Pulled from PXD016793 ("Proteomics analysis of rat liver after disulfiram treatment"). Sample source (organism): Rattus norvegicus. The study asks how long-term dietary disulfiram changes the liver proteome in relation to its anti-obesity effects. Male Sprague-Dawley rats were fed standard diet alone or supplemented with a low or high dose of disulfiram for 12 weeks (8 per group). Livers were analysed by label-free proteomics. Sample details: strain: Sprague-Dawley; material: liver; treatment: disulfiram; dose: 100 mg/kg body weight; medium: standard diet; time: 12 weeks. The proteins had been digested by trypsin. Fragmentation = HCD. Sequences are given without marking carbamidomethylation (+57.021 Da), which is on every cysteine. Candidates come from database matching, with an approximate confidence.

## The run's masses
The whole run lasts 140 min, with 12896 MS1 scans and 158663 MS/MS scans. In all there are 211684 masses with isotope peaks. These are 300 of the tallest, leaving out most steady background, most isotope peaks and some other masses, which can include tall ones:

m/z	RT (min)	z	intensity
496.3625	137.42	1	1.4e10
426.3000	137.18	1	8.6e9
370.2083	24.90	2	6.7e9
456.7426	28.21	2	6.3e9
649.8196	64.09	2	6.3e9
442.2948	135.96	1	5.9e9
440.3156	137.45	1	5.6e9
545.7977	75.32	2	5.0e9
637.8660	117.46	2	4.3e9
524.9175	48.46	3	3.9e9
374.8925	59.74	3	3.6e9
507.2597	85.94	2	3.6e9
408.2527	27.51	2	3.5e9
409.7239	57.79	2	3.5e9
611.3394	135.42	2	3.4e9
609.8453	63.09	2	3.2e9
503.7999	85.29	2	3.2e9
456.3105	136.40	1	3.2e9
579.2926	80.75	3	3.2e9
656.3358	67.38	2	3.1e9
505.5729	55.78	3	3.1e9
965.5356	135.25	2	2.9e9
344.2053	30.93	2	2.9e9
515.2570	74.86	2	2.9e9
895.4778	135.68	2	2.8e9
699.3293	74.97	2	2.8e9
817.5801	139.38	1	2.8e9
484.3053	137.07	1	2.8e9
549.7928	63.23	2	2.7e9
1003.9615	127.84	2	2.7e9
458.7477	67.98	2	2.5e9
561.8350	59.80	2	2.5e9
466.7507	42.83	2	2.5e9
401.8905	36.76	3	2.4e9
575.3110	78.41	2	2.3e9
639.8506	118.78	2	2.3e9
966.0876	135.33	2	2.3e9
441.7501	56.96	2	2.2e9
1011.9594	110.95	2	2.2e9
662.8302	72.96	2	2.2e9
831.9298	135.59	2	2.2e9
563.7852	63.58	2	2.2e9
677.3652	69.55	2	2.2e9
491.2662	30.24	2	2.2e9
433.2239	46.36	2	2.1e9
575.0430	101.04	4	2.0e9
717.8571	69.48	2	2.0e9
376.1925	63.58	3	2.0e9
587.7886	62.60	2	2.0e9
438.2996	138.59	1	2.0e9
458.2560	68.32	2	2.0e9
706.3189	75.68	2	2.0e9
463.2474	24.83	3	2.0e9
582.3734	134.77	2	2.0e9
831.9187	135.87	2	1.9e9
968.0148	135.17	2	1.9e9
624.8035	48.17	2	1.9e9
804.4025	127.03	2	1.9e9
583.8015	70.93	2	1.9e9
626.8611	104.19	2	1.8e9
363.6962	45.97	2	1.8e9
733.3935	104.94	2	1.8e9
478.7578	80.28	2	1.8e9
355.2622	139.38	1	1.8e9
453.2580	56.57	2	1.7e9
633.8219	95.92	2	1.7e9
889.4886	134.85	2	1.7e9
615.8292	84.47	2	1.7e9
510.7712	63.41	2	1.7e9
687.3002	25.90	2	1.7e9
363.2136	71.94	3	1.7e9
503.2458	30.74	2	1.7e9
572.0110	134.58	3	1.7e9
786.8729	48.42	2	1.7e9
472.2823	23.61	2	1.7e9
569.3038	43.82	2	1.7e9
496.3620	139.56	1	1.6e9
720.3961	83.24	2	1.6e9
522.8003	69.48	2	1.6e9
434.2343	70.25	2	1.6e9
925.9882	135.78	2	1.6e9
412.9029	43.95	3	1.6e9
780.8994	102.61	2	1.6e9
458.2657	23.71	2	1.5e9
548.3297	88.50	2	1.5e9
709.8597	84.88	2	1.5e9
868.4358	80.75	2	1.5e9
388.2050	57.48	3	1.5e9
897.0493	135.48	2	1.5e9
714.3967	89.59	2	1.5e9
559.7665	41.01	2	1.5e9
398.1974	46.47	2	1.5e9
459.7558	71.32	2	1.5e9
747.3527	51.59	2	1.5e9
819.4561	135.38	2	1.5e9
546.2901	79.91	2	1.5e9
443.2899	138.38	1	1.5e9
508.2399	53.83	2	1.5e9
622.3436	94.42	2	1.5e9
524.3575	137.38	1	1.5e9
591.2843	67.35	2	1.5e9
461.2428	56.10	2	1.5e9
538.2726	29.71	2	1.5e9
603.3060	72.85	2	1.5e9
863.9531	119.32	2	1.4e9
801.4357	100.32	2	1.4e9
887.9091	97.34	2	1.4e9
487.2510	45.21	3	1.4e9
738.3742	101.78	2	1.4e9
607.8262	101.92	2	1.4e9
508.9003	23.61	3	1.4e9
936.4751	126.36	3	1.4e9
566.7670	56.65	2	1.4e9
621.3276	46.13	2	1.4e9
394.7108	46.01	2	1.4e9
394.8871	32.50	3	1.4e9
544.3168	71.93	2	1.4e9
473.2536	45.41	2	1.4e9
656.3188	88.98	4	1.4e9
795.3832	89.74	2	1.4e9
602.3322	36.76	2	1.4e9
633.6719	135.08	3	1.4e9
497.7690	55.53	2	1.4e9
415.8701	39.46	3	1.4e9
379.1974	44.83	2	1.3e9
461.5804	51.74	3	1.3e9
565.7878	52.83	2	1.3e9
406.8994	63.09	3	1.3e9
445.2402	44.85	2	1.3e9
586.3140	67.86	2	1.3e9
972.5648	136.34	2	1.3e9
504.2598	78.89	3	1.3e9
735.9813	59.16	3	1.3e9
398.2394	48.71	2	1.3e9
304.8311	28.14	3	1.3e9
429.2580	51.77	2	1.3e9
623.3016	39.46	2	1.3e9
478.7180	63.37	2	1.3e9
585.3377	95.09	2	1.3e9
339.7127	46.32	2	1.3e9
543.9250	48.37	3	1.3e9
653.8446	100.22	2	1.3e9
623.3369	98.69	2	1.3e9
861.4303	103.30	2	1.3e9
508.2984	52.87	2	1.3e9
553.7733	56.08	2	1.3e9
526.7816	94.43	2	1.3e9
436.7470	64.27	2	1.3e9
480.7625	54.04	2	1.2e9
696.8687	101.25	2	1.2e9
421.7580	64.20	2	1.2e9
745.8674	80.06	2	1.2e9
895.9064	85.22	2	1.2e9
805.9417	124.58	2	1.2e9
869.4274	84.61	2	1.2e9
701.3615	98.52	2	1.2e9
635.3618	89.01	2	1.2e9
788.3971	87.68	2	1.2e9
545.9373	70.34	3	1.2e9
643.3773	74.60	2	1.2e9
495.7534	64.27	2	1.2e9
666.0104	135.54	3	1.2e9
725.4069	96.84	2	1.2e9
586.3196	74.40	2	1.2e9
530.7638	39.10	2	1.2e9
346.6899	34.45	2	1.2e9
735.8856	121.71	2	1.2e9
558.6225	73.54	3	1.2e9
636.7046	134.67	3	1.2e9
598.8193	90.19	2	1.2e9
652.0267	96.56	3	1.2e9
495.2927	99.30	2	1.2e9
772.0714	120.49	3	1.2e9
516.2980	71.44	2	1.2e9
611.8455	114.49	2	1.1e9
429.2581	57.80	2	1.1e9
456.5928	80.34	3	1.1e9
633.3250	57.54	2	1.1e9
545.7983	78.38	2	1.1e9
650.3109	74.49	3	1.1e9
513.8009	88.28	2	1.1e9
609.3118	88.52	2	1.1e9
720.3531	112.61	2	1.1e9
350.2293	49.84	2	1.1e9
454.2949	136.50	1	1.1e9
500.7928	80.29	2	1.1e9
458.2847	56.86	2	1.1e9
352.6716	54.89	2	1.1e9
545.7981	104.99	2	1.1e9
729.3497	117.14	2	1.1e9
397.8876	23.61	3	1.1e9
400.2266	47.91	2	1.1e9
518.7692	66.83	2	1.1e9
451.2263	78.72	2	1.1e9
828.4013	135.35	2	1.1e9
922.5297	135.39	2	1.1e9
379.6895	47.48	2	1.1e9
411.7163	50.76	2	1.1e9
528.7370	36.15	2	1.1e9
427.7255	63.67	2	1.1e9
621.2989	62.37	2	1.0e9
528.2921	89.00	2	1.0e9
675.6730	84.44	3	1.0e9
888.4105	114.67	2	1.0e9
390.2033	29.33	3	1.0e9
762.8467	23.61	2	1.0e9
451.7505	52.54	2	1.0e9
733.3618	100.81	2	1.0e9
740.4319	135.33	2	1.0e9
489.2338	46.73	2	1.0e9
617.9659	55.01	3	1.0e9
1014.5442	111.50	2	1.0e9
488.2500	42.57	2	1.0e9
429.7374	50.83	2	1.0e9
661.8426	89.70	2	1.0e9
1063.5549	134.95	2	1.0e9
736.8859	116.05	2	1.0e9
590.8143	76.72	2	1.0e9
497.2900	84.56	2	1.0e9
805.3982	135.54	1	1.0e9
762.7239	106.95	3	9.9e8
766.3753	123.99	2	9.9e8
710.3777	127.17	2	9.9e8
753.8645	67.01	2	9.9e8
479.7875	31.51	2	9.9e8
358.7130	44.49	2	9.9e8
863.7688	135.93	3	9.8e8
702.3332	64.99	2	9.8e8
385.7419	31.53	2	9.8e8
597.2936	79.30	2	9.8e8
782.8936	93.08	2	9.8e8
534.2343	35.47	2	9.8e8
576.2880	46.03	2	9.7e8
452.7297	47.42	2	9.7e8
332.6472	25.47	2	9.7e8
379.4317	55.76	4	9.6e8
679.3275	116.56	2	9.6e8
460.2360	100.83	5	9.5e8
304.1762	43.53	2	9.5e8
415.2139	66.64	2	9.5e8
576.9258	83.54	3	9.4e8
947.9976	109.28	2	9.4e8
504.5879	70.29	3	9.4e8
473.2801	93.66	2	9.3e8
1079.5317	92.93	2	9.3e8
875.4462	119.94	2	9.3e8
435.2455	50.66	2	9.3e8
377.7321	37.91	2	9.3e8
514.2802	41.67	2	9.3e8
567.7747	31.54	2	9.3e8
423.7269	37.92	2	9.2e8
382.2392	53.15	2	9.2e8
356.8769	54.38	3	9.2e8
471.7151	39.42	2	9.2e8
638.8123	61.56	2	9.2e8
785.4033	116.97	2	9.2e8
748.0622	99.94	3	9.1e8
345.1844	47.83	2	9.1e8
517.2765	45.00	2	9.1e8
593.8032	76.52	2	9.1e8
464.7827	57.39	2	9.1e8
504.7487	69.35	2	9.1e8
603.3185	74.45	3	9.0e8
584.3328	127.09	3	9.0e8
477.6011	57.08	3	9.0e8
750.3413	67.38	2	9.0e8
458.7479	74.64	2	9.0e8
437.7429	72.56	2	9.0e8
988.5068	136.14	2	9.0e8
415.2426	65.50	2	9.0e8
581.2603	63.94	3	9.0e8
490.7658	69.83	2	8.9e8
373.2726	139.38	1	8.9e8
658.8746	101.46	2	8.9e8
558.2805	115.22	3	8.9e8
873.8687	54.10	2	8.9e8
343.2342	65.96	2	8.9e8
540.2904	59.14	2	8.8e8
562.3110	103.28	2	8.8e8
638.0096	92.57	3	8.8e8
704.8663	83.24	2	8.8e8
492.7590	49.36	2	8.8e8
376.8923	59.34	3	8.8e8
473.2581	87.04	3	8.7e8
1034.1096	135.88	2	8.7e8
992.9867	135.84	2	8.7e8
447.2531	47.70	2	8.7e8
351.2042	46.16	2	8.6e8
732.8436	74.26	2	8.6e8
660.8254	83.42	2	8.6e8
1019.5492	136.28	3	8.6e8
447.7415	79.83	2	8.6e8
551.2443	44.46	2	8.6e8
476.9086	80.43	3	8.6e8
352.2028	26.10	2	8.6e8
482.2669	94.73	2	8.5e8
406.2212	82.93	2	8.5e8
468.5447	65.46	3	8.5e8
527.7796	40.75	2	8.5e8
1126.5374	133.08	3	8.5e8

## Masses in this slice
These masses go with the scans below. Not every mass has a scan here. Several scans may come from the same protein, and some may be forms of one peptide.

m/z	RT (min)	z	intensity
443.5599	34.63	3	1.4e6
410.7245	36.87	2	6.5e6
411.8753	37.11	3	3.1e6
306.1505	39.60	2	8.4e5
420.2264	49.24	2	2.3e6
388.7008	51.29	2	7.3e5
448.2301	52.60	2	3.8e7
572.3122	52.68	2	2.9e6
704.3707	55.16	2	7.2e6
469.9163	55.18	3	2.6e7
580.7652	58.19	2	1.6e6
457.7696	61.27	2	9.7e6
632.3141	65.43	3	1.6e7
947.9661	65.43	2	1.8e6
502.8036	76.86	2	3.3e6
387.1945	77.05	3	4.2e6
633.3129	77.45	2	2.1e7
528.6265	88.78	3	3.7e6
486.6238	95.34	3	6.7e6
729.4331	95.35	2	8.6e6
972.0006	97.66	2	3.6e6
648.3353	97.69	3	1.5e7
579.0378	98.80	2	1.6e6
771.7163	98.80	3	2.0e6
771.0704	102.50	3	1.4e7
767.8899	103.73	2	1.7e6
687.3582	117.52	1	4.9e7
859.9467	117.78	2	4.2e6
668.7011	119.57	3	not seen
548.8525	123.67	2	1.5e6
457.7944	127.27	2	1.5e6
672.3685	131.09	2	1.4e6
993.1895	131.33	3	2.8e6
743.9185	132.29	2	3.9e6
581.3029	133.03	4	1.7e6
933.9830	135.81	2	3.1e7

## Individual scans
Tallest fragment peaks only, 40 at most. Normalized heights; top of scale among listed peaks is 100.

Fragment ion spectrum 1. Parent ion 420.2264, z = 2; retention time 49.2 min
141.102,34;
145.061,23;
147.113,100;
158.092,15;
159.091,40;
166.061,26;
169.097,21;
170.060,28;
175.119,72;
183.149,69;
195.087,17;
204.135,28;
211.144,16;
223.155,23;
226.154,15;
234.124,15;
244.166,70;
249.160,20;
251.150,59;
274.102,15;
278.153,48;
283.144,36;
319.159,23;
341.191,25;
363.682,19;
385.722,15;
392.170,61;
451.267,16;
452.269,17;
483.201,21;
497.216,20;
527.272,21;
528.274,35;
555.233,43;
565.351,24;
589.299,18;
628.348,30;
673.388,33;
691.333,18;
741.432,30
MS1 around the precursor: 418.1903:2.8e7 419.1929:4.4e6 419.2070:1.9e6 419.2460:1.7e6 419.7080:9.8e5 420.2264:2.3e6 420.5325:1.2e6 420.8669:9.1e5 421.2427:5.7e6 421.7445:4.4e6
Peptide: LHMDVPK
Confidence: firm
From: Small ribosomal subunit protein uS10m (rCG_43664, A6JIK8)
Fragment matches: y1 147.113 | a2 223.155 | y2-H2O 226.154 | y2 244.166 | b2 251.150 | y6 2+ 363.682 | internal HMDV 483.201 | b4 497.216 | y5 589.299

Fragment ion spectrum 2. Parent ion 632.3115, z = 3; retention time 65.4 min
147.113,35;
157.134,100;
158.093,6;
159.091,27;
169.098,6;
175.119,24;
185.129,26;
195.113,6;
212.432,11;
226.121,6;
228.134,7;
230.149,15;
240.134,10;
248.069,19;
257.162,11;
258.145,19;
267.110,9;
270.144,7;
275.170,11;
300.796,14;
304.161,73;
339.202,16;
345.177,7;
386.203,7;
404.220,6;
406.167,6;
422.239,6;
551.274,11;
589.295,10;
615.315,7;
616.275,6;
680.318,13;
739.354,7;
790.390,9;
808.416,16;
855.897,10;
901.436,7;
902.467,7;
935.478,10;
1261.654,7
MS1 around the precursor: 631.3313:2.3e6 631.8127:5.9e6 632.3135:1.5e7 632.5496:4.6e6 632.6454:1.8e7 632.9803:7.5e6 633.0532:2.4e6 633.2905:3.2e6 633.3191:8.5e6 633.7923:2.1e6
Peptide: AITKDENEWKEFEQK
Confidence: firm
From: Protein CDV3 homolog (Cdv3, Q5XIM5)
Fragment matches: y1 147.113 | a2 157.134 | W immonium 159.091 | b2 185.129 | internal TK 230.149 | y2-H2O 257.162 | y2-NH3 258.145 | y2 275.170 | internal TKD 345.177 | y3-H2O 386.203 | y3 404.220 | y4 551.274 | y5 680.318 | y6 808.416 | y13 2+ 855.897 | b8 901.436

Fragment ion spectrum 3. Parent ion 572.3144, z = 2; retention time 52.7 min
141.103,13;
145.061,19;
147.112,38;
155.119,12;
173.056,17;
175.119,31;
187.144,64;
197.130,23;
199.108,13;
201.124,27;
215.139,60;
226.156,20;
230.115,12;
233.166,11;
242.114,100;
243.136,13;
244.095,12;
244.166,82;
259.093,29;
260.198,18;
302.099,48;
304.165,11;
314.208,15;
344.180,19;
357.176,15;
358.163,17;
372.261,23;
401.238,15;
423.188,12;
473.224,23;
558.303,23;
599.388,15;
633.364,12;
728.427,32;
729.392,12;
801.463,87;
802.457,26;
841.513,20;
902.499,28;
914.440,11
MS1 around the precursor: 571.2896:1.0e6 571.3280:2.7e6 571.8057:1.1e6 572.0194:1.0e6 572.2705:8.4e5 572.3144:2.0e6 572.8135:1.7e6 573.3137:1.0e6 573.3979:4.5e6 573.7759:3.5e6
Peptide: (+42.01)-AQTPAFNKPK
Confidence: firm
From: Adenosine deaminase (Ada, Q920P6)
Fragment matches: y1 147.112 | y2-H2O 226.156 | b2 242.114 | y2 244.166 | y3 372.261 | y7 2+ 401.238 | b4-NH3 423.188 | internal PAFNK 558.303 | y5 633.364 | y7 801.463 | y8 902.499

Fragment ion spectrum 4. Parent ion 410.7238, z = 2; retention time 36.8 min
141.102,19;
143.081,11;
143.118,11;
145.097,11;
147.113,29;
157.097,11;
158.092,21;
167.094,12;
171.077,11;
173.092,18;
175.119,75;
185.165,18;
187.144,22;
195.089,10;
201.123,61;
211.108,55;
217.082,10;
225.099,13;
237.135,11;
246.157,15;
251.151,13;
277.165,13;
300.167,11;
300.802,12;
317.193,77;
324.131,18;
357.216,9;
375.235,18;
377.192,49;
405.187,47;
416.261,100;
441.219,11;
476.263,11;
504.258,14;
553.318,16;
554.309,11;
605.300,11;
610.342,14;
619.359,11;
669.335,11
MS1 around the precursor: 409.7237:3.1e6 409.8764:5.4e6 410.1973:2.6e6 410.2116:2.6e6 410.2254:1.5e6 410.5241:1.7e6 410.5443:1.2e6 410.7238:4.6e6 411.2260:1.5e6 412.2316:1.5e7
Peptide: IN(-17.03)GHVAAR
Confidence: fair
From: Branched-chain alpha-ketoacid dehydrogenase kinase (Bckdk, Q00972), if the peptide is right
Fragment matches: internal AA 143.081 | y1-NH3 158.092 | internal GH-CO 167.094 | y1 175.119 | internal GH 195.089 | b2 211.108 | internal HV 237.135 | y2 246.157 | y5 2+ 277.165 | y3-NH3 300.167 | y3 317.193 | a4 377.192 | b4 405.187 | y4 416.261 | a5 476.263 | b5 504.258 | y5 553.318 | y6 610.342

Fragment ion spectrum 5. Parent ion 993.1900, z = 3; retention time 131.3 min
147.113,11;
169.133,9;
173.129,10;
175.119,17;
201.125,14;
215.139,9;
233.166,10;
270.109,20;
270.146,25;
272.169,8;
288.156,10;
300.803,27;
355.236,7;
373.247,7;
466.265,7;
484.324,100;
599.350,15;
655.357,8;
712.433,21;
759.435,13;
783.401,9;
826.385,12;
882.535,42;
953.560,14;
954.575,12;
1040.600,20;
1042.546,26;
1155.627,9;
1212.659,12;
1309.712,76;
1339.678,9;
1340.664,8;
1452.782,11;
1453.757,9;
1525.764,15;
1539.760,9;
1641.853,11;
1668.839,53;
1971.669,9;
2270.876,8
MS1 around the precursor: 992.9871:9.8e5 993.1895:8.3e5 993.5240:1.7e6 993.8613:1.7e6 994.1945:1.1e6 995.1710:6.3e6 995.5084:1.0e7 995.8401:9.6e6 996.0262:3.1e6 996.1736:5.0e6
Peptide: ISSLAEDAVRPAEISEPGDSAGLLDPVLR
Confidence: firm
From: Large ribosomal subunit protein uL4m (Mrpl4, A6JNM9)
Fragment matches: a2 173.129 | y1 175.119 | b2 201.125 | internal PGD 270.109 | b3-H2O 270.146 | b3 288.156 | y4 484.324 | y5 599.350 | y13 2+ 655.357 | y6 712.433 | y8 882.535 | y9 953.560 | y10 1040.600 | b10 1042.546 | y11 1155.627 | y12 1212.659 | y13 1309.712 | b13 1339.678 | b14 1452.782 | y15 1525.764 | b16 1668.839

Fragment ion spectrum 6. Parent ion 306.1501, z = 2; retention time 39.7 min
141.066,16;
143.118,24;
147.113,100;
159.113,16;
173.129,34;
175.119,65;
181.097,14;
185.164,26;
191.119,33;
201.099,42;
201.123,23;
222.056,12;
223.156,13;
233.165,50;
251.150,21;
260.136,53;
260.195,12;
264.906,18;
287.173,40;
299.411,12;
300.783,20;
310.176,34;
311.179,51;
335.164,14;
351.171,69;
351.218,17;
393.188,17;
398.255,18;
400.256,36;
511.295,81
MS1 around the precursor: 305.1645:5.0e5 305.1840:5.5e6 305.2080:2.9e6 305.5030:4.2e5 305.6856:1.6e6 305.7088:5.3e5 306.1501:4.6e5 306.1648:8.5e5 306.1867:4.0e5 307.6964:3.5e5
Peptide: not identified

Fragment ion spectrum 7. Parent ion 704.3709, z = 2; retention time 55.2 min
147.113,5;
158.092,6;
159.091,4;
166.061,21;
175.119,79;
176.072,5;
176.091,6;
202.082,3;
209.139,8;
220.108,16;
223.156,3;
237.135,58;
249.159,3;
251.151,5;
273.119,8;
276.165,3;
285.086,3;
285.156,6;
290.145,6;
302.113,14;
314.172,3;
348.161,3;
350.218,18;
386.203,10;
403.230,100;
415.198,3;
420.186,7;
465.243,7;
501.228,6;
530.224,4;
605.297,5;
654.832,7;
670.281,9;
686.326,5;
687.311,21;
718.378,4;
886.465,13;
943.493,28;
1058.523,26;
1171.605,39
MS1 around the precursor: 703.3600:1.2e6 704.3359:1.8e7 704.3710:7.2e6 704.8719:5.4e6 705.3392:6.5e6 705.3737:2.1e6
Peptide: VHLDGPALSSQQR
Confidence: firm
From: Thymidine phosphorylase (Tymp, Q5FVR2)
Fragment matches: y1-NH3 158.092 | y1 175.119 | a2 209.139 | internal HL-CO 223.156 | b2 237.135 | internal HL 251.151 | b3 350.218 | y7-H2O 2+ 386.203 | b4 465.243 | y5 605.297 | y12 2+ 654.832 | y6 718.378 | y8 886.465 | y9 943.493 | y10 1058.523 | y11 1171.605

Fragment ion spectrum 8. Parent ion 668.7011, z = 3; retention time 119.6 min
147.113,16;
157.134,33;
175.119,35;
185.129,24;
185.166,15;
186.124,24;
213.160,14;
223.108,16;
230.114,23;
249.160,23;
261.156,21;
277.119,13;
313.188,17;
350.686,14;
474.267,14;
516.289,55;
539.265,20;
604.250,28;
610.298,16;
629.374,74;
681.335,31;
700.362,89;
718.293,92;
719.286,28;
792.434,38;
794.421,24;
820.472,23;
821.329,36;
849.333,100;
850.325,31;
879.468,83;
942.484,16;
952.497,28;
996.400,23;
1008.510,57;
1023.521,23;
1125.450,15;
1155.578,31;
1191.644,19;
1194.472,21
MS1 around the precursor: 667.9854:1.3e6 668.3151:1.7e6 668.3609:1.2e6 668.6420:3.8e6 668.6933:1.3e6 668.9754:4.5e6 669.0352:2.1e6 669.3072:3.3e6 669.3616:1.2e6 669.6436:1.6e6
Peptide: VLALHTNALEELPEDALR
Confidence: good
From: Platelet glycoprotein V (Gp5, A6JRV1)
Fragment matches: y1 175.119 | a2 185.166 | b2 213.160 | y6 2+ 350.686 | y4 474.267 | y6 700.362 | b8 820.472 | y8 942.484 | b11 1191.644

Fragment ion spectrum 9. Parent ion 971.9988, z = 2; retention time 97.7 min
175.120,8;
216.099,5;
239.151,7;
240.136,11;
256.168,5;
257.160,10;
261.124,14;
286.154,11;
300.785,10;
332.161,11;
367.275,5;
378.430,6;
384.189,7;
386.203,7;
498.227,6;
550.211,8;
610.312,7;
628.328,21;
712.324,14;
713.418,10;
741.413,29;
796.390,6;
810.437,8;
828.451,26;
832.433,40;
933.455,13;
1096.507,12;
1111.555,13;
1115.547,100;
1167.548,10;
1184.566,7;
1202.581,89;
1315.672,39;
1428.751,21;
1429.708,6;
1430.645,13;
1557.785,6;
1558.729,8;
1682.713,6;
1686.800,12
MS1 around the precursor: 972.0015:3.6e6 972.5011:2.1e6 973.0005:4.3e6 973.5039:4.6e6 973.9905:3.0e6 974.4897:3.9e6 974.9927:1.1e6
Peptide: KQEELLSPADGIVECVR
Confidence: firm
From: Thymidine phosphorylase (Tymp, Q5FVR2)
Fragment matches: y1 175.120 | b2-H2O 239.151 | b2-NH3 240.136 | b2 257.160 | b3 386.203 | b5 628.328 | a6 713.418 | b6 741.413 | b7-H2O 810.437 | b7 828.451 | y7 832.433 | b10 1111.555 | y10 1115.547 | y11-H2O 1184.566 | y11 1202.581 | y12 1315.672 | y13 1428.751 | y14 1557.785

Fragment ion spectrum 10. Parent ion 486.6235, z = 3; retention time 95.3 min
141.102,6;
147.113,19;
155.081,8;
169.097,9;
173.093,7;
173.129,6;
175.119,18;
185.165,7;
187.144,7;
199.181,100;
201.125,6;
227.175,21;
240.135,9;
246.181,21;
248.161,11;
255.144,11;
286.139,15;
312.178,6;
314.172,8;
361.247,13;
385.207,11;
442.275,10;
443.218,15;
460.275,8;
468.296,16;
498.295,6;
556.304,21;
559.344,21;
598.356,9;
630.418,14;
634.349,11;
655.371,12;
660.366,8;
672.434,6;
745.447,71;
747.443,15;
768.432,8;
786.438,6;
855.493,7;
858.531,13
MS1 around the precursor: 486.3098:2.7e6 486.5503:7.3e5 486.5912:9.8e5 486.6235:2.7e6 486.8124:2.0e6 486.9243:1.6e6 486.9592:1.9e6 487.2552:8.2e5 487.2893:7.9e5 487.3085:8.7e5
Peptide: KAVEGLSTLVVDVK
Confidence: good
From: Thymidine phosphorylase (Tymp, Q5FVR2)
Fragment matches: b3-H2O 2+ 141.102 | y1 147.113 | y2 246.181 | b8-NH3 2+ 385.207 | y4 460.275 | y5 559.344 | b6 598.356 | y6 672.434 | b8-H2O 768.432 | b8 786.438
Looks chimeric with: LIDGIVLTK, 2+, precursor 486.31. Ions: b2 227.175 | y2 248.161 | y3 361.247 | y6 630.418 | y7 745.447 | y8 858.531

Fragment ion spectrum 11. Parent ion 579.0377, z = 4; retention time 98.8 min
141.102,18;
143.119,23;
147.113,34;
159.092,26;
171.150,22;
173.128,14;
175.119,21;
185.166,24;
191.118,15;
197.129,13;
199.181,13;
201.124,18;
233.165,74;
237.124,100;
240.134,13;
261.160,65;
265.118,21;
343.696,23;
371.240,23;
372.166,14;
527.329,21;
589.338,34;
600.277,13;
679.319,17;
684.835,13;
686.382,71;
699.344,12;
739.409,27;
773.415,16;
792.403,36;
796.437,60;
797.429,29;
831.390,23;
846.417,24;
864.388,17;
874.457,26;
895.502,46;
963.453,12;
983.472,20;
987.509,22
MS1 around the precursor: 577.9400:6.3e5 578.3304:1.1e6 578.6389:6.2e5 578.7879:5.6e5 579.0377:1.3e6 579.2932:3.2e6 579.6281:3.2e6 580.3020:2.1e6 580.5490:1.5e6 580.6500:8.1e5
Peptide: APEKEEFLAWQHDLEVNEK isolated at M+1
Confidence: fair
From: 5'-AMP-activated protein kinase subunit beta-1 (Prkab1, P80386), if the peptide is right
Fragment matches: a2 141.102 | y1 147.113 | W immonium 159.092 | y11 2+ 684.835 | b7 831.390 | y7 846.417 | y8 983.472

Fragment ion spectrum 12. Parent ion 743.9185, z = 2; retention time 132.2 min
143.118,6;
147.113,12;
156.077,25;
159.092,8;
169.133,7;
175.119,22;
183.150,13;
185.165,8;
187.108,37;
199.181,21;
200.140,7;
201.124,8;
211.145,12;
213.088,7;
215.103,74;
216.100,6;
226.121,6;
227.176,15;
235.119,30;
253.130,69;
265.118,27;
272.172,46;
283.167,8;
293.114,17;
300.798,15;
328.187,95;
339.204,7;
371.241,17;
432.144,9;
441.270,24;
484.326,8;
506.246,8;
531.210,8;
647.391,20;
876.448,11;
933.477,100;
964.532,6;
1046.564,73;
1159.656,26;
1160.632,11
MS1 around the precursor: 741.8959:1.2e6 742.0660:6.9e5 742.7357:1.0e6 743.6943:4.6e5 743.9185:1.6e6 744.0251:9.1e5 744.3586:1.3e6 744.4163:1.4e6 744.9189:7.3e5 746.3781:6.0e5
Peptide: DVLLLGNDYIVPR
Confidence: firm
From: Hepatocyte nuclear factor 4-alpha (Hnf4a, P22449)
Fragment matches: y1 175.119 | a2 187.108 | internal LL-CO 199.181 | b2 215.103 | internal LL 227.176 | y2 272.172 | b3 328.187 | y3 371.241 | b4 441.270 | y4 484.326 | y5 647.391 | y7 876.448 | y8 933.477 | y9 1046.564 | y10 1159.656

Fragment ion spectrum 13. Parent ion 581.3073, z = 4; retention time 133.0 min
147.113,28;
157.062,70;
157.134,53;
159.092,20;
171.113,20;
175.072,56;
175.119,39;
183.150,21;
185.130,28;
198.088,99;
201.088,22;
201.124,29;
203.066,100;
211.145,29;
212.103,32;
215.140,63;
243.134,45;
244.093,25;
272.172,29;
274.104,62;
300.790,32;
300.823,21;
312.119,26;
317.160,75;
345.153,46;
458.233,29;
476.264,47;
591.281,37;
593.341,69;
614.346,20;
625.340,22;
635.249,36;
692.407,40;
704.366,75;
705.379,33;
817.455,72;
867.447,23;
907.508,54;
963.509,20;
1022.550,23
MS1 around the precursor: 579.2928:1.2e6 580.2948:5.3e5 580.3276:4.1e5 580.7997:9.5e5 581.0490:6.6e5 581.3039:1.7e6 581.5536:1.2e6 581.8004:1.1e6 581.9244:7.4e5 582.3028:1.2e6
Peptide: GREGAVPQRQNTNPLDLAVMR
Confidence: fair
From: Bromodomain adjacent to zinc finger domain, 2A (Baz2a, A0ABK0LBX1), if the peptide is right
Fragment matches: y1 175.119 | y4 476.264 | y6 704.366 | y7 817.455 | b16 2+ 867.447

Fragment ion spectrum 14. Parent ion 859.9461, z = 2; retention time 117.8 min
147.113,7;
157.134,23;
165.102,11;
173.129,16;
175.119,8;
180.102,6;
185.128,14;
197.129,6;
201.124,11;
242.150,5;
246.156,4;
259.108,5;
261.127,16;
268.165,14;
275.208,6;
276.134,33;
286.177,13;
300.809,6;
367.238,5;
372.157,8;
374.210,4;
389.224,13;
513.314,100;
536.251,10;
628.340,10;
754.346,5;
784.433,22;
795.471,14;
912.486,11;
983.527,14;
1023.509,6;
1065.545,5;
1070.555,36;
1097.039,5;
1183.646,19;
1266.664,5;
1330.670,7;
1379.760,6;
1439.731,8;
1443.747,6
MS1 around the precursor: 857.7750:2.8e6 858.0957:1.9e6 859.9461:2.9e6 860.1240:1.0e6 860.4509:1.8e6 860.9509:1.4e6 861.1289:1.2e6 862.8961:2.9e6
Peptide: FQLM(+15.99)LSAQGVDPGLAR
Confidence: firm
From: Thymidine phosphorylase (Tymp, Q5FVR2)
Fragment matches: internal LA-CO 157.134 | internal LS-CO 173.129 | y1 175.119 | internal LA 185.128 | internal LS 201.124 | internal QL 242.150 | y2 246.156 | b2-NH3 259.108 | internal LM(+15.99) 261.127 | internal PGL 268.165 | b2 276.134 | internal LM(+15.99)L 374.210 | b3 389.224 | y5 513.314 | b4 536.251 | y6 628.340 | y8 784.433 | y9 912.486 | y10 983.527 | y11 1070.555 | y12 1183.646 | y13 1330.670 | y14-CH4SO 1379.760 | y14 1443.747

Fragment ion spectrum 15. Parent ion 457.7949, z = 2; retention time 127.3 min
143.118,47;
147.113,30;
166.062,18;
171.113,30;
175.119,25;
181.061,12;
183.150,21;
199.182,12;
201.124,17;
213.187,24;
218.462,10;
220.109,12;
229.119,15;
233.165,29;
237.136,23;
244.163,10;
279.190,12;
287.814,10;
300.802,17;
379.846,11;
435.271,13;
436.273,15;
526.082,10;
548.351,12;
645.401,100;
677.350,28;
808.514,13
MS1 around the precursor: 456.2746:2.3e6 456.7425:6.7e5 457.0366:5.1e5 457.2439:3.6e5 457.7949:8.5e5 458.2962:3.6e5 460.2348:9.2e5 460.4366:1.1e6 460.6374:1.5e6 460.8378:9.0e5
Peptide: GLVPILFR
Confidence: good
From: Mitochondrial nicotinamide adenine dinucleotide transporter SLC25A51 (Slc25a51, Q52KK3)
Fragment matches: a2 143.118 | b2 171.113 | y1 175.119 | y3 435.271 | y4 548.351 | y5 645.401

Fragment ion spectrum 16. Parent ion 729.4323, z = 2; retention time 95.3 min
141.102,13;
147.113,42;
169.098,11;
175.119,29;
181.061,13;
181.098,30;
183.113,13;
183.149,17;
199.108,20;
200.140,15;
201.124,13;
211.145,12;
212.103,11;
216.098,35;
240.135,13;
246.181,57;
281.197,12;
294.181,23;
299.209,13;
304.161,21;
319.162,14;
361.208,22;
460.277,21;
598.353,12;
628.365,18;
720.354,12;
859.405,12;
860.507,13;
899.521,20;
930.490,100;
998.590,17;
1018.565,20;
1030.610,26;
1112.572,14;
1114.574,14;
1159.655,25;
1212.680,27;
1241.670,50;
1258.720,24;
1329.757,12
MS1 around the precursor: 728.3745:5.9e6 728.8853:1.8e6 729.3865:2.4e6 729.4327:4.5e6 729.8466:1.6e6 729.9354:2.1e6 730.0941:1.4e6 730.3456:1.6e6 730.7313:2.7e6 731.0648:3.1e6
Same neutral mass as scan 10, at another charge and at about the same time. Recurring here: that scan's b6, y1, y2 and y4.
Peptide: KAVEGLSTLVVDVK
Confidence: firm
From: Thymidine phosphorylase (Tymp, Q5FVR2)
Fragment matches: y1 147.113 | b2-NH3 183.113 | b2 200.140 | internal LS 201.124 | y2 246.181 | b3-H2O 281.197 | b3 299.209 | y3 361.208 | y4 460.277 | b6 598.353 | y8 860.507 | b9 899.521 | b10 998.590 | y10 1030.610 | y11 1159.655 | b12 1212.680 | y12 1258.720 | y13 1329.757

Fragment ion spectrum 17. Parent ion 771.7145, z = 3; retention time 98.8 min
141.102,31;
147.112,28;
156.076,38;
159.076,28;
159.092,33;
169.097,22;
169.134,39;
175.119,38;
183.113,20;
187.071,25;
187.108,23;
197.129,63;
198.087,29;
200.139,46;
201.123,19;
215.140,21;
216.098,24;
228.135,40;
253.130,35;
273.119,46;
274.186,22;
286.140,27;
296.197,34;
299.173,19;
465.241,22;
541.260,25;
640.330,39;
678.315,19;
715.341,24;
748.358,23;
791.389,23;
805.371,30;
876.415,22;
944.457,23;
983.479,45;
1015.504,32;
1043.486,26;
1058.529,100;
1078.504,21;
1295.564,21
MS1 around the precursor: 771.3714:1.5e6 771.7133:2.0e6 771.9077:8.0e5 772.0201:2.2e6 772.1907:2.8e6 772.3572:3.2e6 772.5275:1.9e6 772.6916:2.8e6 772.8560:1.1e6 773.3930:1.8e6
Peptide: APEKEEFLAWQHDLEVNEK isolated at M+1
Confidence: fair
From: 5'-AMP-activated protein kinase subunit beta-1 (Prkab1, P80386), if the peptide is right
Fragment matches: a2 141.102 | y1 147.112 | W immonium 159.092 | b2 169.097 | y17 3+ 715.341 | b8 944.457 | y8 983.479 | b9 1015.504

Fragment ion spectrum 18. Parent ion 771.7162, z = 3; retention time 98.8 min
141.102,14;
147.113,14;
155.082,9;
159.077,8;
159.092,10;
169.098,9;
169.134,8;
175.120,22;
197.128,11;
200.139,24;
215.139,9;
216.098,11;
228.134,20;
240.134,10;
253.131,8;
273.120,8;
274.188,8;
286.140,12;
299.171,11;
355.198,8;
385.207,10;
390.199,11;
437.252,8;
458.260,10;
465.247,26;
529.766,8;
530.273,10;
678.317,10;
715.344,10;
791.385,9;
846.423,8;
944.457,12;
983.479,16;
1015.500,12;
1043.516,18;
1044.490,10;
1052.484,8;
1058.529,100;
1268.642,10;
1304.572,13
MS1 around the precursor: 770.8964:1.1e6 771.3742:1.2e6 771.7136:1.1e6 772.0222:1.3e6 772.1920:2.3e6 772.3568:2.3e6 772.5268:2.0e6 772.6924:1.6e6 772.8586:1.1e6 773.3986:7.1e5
Peptide: APEKEEFLAWQHDLEVNEK isolated at M+1
Confidence: good
From: 5'-AMP-activated protein kinase subunit beta-1 (Prkab1, P80386)
Fragment matches: a2 141.102 | y1 147.113 | W immonium 159.092 | b2 169.098 | internal PEK 355.198 | y3 390.199 | y17 3+ 715.344 | b13 2+ 791.385 | y7 846.423 | b8 944.457 | y8 983.479 | b9 1015.500

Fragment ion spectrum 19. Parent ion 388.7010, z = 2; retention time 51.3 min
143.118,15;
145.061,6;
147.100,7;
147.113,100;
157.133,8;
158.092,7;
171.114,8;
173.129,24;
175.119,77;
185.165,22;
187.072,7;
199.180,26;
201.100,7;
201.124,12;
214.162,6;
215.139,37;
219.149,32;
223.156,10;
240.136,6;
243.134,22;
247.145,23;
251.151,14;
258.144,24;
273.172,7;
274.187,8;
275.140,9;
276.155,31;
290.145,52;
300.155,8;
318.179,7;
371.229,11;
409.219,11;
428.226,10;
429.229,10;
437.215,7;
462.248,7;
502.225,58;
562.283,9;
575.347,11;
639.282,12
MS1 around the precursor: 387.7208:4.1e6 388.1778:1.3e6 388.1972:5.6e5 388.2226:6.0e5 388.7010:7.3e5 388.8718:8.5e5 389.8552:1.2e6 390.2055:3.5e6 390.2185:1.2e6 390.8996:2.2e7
Peptide: no confident match

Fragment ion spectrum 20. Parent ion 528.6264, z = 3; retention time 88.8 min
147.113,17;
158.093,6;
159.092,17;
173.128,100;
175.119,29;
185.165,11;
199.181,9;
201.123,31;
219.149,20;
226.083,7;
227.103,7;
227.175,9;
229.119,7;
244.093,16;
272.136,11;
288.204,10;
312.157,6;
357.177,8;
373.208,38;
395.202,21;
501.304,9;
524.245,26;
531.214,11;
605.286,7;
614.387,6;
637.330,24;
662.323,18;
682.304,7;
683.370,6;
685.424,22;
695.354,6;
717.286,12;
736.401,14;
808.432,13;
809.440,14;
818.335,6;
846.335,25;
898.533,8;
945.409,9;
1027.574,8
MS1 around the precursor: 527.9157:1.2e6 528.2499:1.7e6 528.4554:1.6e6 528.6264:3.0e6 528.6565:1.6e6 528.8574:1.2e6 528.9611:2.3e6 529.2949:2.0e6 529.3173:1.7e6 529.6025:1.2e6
Peptide: SIQDIENVALKPEK
Confidence: firm
From: Calcitonin gene-related peptide type 1 receptor (Calcrl, Q63118)
Fragment matches: y1 147.113 | a2 173.128 | b2 201.123 | b3-NH3 312.157 | internal IQD 357.177 | y3 373.208 | y4 501.304 | y5 614.387 | y12-H2O 2+ 683.370 | y6 685.424 | y8 898.533 | y9 1027.574

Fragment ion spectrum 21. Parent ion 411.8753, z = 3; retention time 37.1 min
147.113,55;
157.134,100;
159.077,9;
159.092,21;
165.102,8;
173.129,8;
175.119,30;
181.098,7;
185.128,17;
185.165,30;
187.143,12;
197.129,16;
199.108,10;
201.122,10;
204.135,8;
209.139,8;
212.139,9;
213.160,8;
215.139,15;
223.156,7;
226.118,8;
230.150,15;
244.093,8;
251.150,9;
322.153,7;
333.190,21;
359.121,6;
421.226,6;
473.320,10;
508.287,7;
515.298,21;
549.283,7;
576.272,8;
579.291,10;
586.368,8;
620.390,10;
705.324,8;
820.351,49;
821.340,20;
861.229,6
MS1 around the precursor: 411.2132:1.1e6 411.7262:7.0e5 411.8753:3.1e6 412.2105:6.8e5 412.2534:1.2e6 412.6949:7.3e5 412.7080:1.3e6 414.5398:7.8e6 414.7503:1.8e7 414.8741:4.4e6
Peptide: AITKDENEWK
Confidence: firm
From: Protein CDV3 homolog (Cdv3, Q5XIM5)
Fragment matches: y1 147.113 | a2 157.134 | W immonium 159.092 | b2 185.128 | internal IT-CO 187.143 | internal IT-H2O 197.129 | internal TK-H2O 212.139 | internal IT 215.139 | internal TK 230.150 | internal EN 244.093 | y2 333.190 | internal DEN 359.121 | y4 576.272 | y5 705.324 | y6 820.351

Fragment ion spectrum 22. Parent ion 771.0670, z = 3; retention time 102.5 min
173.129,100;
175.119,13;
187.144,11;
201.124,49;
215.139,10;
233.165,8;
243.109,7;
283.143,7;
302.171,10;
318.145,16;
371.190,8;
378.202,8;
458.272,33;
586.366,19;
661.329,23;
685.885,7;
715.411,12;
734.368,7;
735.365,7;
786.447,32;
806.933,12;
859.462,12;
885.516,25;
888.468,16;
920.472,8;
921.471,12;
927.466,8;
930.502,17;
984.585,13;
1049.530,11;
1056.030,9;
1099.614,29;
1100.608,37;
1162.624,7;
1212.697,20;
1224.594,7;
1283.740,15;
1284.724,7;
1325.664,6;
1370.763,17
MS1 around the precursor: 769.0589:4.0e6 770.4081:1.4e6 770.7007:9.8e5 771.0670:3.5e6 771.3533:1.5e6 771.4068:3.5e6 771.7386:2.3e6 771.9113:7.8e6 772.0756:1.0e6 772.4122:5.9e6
Peptide: TVTSFYNQSAIDVVAEKPSVR
Confidence: firm
From: Branched-chain alpha-ketoacid dehydrogenase kinase (Bckdk, Q00972)
Fragment matches: a2 173.129 | y1 175.119 | b2 201.124 | internal NQ 243.109 | b3 302.171 | b4-H2O 371.190 | y4 458.272 | y5 586.366 | y13 2+ 685.885 | y6 715.411 | y7 786.447 | y15 2+ 806.933 | y8 885.516 | y16 2+ 888.468 | b17 2+ 927.466 | y9 984.585 | y10 1099.614 | y10 iso1 1100.608 | y11 1212.697 | y12 1283.740 | y13 1370.763

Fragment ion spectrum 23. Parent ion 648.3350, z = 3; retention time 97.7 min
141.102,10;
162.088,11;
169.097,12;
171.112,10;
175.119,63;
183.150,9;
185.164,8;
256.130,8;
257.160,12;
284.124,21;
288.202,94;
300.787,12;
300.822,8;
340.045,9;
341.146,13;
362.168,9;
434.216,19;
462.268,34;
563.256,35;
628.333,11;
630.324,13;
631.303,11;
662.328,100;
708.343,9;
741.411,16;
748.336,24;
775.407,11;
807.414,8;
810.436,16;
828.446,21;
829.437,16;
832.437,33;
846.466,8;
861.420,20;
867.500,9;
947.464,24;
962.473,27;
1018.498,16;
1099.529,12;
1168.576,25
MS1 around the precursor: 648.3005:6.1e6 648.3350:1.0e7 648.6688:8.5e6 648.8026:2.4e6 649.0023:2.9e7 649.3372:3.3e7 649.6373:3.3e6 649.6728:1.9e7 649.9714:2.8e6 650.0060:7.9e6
Same neutral mass as scan 9, in a different charge state and at about the same time. Recurring here: scan 9's b2, b5, b6, b7, y1 and y7.
Peptide: KQEELLSPADGIVECVR
Confidence: firm
From: Thymidine phosphorylase (Tymp, Q5FVR2)
Fragment matches: internal PA-CO 141.102 | internal PA 169.097 | internal GI 171.112 | y1 175.119 | internal SPA 256.130 | b2 257.160 | internal PAD 284.124 | internal PADG 341.146 | y3 434.216 | y4 563.256 | b5 628.333 | y5 662.328 | b6 741.411 | y6 775.407 | b7-H2O 810.436 | b7 828.446 | y7 832.437 | y8 947.464 | y9 1018.498 | b11 1168.576
Looks chimeric with: KVDFVSGLHTLCGAGDIR, 3+, precursor 649.00. Ions: y2 288.202 | y7 748.336 | b8 846.466 | y8 861.420 | y9 962.473 | y10 1099.529

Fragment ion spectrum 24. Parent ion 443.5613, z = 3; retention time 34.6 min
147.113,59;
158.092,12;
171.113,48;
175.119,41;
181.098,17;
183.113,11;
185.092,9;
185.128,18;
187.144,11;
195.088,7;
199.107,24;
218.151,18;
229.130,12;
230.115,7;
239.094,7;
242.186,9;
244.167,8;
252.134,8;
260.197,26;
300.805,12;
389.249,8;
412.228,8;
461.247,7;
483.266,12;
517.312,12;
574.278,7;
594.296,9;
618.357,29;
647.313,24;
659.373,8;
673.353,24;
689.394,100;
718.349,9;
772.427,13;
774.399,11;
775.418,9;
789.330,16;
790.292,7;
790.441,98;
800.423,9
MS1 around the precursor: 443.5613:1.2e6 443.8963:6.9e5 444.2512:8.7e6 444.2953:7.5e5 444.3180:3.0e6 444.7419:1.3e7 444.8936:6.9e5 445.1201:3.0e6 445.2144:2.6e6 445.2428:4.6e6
Peptide: (-17.03)-QVLHGEAQAGHAK
Confidence: firm
From: Adenylyltransferase and sulfurtransferase MOCS3 (Mocs3, A0ABK0L1R3)
Fragment matches: y1 147.113 | a2 183.113 | y2 218.151 | y4 412.228 | b4 461.247 | y5 483.266 | y6-NH3 594.296 | b6 647.313 | b7 718.349

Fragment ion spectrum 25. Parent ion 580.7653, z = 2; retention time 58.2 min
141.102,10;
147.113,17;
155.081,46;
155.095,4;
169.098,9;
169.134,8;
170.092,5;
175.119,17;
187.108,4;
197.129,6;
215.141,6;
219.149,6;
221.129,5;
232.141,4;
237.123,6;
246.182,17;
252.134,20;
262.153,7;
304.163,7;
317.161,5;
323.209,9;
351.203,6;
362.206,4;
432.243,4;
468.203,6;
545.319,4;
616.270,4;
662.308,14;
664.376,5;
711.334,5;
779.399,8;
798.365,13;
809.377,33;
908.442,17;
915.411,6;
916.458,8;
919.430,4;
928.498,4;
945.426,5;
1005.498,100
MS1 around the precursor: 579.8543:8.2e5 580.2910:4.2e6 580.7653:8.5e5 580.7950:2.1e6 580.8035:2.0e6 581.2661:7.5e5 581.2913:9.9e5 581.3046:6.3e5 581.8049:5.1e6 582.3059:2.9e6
Peptide: GGTFSDSFAGSK
Confidence: good
From: Poly [ADP-ribose] polymerase (Parp4, A0A096MK99)
Fragment matches: y1 147.113 | y4 362.206 | y7 711.334 | y8 798.365 | y9 945.426
Looks chimeric with: GPPVFTQEER, 2+, precursor 580.29. Ions: b2 155.081 | y1 175.119 | b3 252.134 | y2 304.163 | b4 351.203 | y5 662.308 | y6 809.377 | y8 1005.498

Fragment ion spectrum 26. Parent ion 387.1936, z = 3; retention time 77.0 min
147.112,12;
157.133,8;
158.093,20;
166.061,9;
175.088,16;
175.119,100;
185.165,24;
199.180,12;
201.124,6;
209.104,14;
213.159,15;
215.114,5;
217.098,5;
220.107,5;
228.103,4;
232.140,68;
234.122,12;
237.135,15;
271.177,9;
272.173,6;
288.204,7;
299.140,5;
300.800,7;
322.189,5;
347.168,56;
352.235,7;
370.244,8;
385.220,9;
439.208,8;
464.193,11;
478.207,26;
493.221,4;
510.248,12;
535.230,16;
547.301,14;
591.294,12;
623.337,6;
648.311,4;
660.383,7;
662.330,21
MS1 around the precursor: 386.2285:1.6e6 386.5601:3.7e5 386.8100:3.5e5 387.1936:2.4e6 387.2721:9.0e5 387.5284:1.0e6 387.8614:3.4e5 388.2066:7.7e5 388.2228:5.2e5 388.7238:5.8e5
Peptide: NFVHALMDGR
Confidence: firm
From: Thymidine phosphorylase (Tymp, Q5FVR2)
Fragment matches: y1-NH3 158.093 | y1 175.119 | internal HA 209.104 | y2-NH3 215.114 | y2 232.140 | a2 234.122 | internal VH 237.135 | internal HAL 322.189 | y3 347.168 | y4 478.207 | y5 591.294 | y6 662.330

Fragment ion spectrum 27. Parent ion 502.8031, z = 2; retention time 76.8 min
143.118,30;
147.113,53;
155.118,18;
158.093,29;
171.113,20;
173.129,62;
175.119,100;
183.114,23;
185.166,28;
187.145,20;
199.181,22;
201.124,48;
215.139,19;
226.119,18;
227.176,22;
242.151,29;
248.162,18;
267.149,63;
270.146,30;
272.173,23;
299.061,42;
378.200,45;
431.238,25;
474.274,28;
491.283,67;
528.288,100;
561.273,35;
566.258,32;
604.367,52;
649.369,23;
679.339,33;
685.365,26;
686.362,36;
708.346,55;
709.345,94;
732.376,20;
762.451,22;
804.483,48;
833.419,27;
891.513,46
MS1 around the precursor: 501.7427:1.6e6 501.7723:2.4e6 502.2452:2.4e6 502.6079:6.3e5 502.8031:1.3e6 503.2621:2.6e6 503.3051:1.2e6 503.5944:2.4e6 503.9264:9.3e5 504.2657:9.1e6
Peptide: LSSLIIGSSK
Confidence: firm
From: La ribonucleoprotein 4B (Larp4b, A0A8I6AUI4)
Fragment matches: y1 147.113 | a2 173.129 | b2-H2O 183.114 | b2 201.124 | b3-H2O 270.146 | y4 378.200 | y5 491.283 | y6 604.367 | y8 804.483 | y9 891.513
Looks chimeric with: LAHDELPGFPQQR, 3+, precursor 503.26. Ions: y1 175.119 | y3 431.238 | y4 528.288 | b5 566.258 | b6 679.339 | y6 732.376 | b8 833.419

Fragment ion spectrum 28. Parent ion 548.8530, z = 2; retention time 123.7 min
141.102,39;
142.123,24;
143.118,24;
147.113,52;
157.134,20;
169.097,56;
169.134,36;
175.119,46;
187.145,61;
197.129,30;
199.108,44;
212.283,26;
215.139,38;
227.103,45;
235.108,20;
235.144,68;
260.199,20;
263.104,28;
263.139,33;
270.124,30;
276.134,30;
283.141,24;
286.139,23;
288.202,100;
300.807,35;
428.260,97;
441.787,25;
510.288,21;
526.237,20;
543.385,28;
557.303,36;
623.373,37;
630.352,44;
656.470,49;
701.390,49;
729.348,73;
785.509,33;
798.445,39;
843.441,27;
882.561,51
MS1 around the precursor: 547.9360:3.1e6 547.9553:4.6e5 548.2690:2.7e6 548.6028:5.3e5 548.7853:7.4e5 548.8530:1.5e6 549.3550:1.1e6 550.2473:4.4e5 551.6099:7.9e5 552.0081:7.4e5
Peptide: LTPELGLILK
Confidence: firm
From: Poly [ADP-ribose] polymerase (Parp4, A0A096MK99)
Fragment matches: y1 147.113 | a2 187.145 | b2-H2O 197.129 | b2 215.139 | y2 260.199 | y8 2+ 441.787 | internal PELGL 510.288 | y5 543.385 | internal PELGLI 623.373 | y6 656.470 | y7 785.509 | y8 882.561

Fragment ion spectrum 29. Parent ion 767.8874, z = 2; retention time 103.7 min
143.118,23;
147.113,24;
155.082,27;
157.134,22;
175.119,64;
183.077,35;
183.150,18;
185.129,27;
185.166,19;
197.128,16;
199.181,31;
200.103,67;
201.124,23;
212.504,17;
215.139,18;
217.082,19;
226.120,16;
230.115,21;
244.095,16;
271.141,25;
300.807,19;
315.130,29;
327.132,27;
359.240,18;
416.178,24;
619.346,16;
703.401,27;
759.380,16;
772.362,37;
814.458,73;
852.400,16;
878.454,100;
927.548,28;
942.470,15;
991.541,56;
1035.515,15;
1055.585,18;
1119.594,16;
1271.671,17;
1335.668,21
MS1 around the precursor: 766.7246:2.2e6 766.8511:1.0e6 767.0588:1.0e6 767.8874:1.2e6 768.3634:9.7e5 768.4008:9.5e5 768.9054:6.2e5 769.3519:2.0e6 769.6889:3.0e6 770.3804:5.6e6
Peptide: AQDTQIGAM(+15.99)LMAIR
Confidence: tentative
Alternatives: AQDTQIGAMLM(+15.99)AIR [speculative]
From: Thymidine phosphorylase (Tymp, Q5FVR2)
Fragment matches, taking the likeliest candidate: y1 175.119 | b2-NH3 183.077 | b2 200.103 | b3 315.130 | y3 359.240 | b4 416.178 | prec-NH3 2+ 759.380 | y8-CH4SO 814.458 | y8 878.454 | y9-CH4SO 927.548 | y9 991.541 | y10 1119.594 | y12-CH4SO 1271.671 | y12 1335.668

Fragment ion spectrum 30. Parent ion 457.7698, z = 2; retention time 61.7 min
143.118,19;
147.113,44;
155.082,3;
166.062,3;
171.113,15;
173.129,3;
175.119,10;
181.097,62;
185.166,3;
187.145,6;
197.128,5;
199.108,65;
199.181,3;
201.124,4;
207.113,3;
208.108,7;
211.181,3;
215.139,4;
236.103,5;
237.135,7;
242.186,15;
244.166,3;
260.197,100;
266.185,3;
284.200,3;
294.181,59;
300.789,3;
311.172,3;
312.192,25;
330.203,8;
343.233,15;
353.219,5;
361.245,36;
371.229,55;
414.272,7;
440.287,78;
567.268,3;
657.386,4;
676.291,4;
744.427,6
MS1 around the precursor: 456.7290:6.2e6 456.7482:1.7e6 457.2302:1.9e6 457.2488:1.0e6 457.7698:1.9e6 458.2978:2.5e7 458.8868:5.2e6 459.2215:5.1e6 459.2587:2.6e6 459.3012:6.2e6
Peptide: GLSDPGKIK
Confidence: tentative
From: Hepatocyte nuclear factor 4-alpha (Hnf4a, P22449), if the peptide is right
Fragment matches: a2 143.118 | y1 147.113 | b2 171.113 | y2-H2O 242.186 | y2 260.197 | y6 657.386 | y7 744.427

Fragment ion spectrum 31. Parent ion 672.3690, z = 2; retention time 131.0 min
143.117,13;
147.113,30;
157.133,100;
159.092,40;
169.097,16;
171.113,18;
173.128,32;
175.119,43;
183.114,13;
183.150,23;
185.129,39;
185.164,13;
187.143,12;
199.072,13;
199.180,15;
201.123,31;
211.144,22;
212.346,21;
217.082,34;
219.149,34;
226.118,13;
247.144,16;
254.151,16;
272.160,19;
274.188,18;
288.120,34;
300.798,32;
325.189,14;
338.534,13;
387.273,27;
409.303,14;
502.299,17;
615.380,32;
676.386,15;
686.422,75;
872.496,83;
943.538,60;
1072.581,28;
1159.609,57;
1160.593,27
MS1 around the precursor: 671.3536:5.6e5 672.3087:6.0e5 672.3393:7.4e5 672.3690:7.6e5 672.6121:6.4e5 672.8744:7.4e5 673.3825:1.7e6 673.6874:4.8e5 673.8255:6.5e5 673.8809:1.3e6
Peptide: ALSEAWALDLVR
Confidence: firm
From: Adenylyltransferase and sulfurtransferase MOCS3 (Mocs3, A0ABK0L1R3)
Fragment matches: a2 157.133 | W immonium 159.092 | internal LS-CO 173.128 | y1 175.119 | internal LS-H2O 183.114 | b2 185.129 | internal SE-H2O 199.072 | internal LS 201.123 | internal SE 217.082 | b3-H2O 254.151 | b3 272.160 | y2 274.188 | internal SEA 288.120 | y3 387.273 | y4 502.299 | y5 615.380 | y6 686.422 | y7 872.496 | y8 943.538 | y9 1072.581 | y10 1159.609

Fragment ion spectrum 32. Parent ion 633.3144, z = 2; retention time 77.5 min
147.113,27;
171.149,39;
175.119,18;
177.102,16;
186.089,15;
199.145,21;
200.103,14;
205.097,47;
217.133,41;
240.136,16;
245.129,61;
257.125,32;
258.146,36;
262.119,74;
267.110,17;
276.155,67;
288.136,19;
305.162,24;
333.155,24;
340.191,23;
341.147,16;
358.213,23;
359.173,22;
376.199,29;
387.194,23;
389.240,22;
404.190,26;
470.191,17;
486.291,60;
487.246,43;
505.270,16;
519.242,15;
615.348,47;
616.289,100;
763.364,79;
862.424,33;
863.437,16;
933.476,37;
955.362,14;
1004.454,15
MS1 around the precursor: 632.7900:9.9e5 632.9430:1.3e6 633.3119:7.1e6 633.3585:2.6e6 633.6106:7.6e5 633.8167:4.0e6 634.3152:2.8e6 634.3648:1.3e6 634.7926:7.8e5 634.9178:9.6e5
Peptide: FGGAAVFPDQEK
Confidence: firm
From: Thymidine phosphorylase (Tymp, Q5FVR2)
Fragment matches: y1 147.113 | a2 177.102 | internal GGA 186.089 | internal GAA 200.103 | b2 205.097 | internal FP-CO 217.133 | internal FP 245.129 | internal GGAA 257.125 | y2-H2O 258.146 | b3 262.119 | y2 276.155 | a4 305.162 | b4 333.155 | internal PDQ 341.147 | a5 376.199 | y3-NH3 387.194 | b5 404.190 | internal PDQE 470.191 | y4 519.242 | y5 616.289 | y6 763.364 | b9 862.424 | y8 933.476

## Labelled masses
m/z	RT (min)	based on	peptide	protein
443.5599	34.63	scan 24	(-17.03)-QVLHGEAQAGHAK	Mocs3
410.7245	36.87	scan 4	IN(-17.03)GHVAAR (uncertain)	Bckdk, if the peptide is right
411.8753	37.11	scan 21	AITKDENEWK	Cdv3
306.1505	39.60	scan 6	unlabelled	-
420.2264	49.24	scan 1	LHMDVPK	Small ribosomal subunit protein uS10m (A6JIK8)
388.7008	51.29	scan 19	unlabelled	-
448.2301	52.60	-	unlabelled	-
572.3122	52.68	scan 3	(+42.01)-AQTPAFNKPK	Ada
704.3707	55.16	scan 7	VHLDGPALSSQQR	Tymp
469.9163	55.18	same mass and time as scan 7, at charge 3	VHLDGPALSSQQR	Tymp
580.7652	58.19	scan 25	GGTFSDSFAGSK	Parp4
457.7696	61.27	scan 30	GLSDPGKIK (only a guess)	Hnf4a, if the peptide is right
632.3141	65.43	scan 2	AITKDENEWKEFEQK	Cdv3
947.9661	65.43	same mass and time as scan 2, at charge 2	AITKDENEWKEFEQK	Cdv3
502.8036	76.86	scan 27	LSSLIIGSSK	Larp4b
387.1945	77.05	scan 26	NFVHALMDGR	Tymp
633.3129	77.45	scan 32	FGGAAVFPDQEK	Tymp
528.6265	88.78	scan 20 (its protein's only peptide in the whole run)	SIQDIENVALKPEK	Calcrl (rests on one peptide)
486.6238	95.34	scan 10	KAVEGLSTLVVDVK	Tymp
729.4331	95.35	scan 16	KAVEGLSTLVVDVK	Tymp
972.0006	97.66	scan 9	KQEELLSPADGIVECVR	Tymp
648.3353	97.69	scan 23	KQEELLSPADGIVECVR	Tymp
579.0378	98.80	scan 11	APEKEEFLAWQHDLEVNEK isolated at M+1 (uncertain)	Prkab1, if the peptide is right
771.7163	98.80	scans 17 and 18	APEKEEFLAWQHDLEVNEK isolated at M+1	Prkab1
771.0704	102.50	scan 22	TVTSFYNQSAIDVVAEKPSVR	Bckdk
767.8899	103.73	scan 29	AQDTQIGAM(+15.99)LMAIR (site uncertain)	Tymp
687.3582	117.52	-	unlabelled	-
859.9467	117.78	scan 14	FQLM(+15.99)LSAQGVDPGLAR	Tymp
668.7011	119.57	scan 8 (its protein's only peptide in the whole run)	VLALHTNALEELPEDALR	Gp5 (rests on one peptide)
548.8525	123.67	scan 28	LTPELGLILK	Parp4
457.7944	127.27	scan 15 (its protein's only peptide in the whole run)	GLVPILFR	Slc25a51 (rests on one peptide)
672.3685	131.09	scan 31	ALSEAWALDLVR	Mocs3
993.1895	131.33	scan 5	ISSLAEDAVRPAEISEPGDSAGLLDPVLR	Mrpl4
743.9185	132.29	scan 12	DVLLLGNDYIVPR	Hnf4a
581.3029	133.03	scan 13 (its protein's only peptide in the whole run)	GREGAVPQRQNTNPLDLAVMR (uncertain)	Baz2a, if the peptide is right (rests on one peptide)
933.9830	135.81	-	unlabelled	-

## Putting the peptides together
- Scans 2 and 21: 2 peptides of Protein CDV3 homolog (Cdv3, Q5XIM5). These scans cover residues 102-116 of its 236 residues.
- Scans 7, 9, 10, 14, 16, 23, 26, 29 and 32: 7 peptides of Thymidine phosphorylase (Tymp, Q5FVR2). These scans cover residues 49-72, 215-240, 336-351, 370-386 and 433-445 of its 476 residues.
- Scans 24 and 31: 2 peptides of Adenylyltransferase and sulfurtransferase MOCS3 (Mocs3, A0ABK0L1R3). These scans cover residues 217-229 and 252-263 of its 552 residues.
- Scans 25 and 28: 2 peptides of Poly [ADP-ribose] polymerase (Parp4, A0A096MK99). These scans cover residues 1499-1510 and 1671-1680 of its 1819 residues.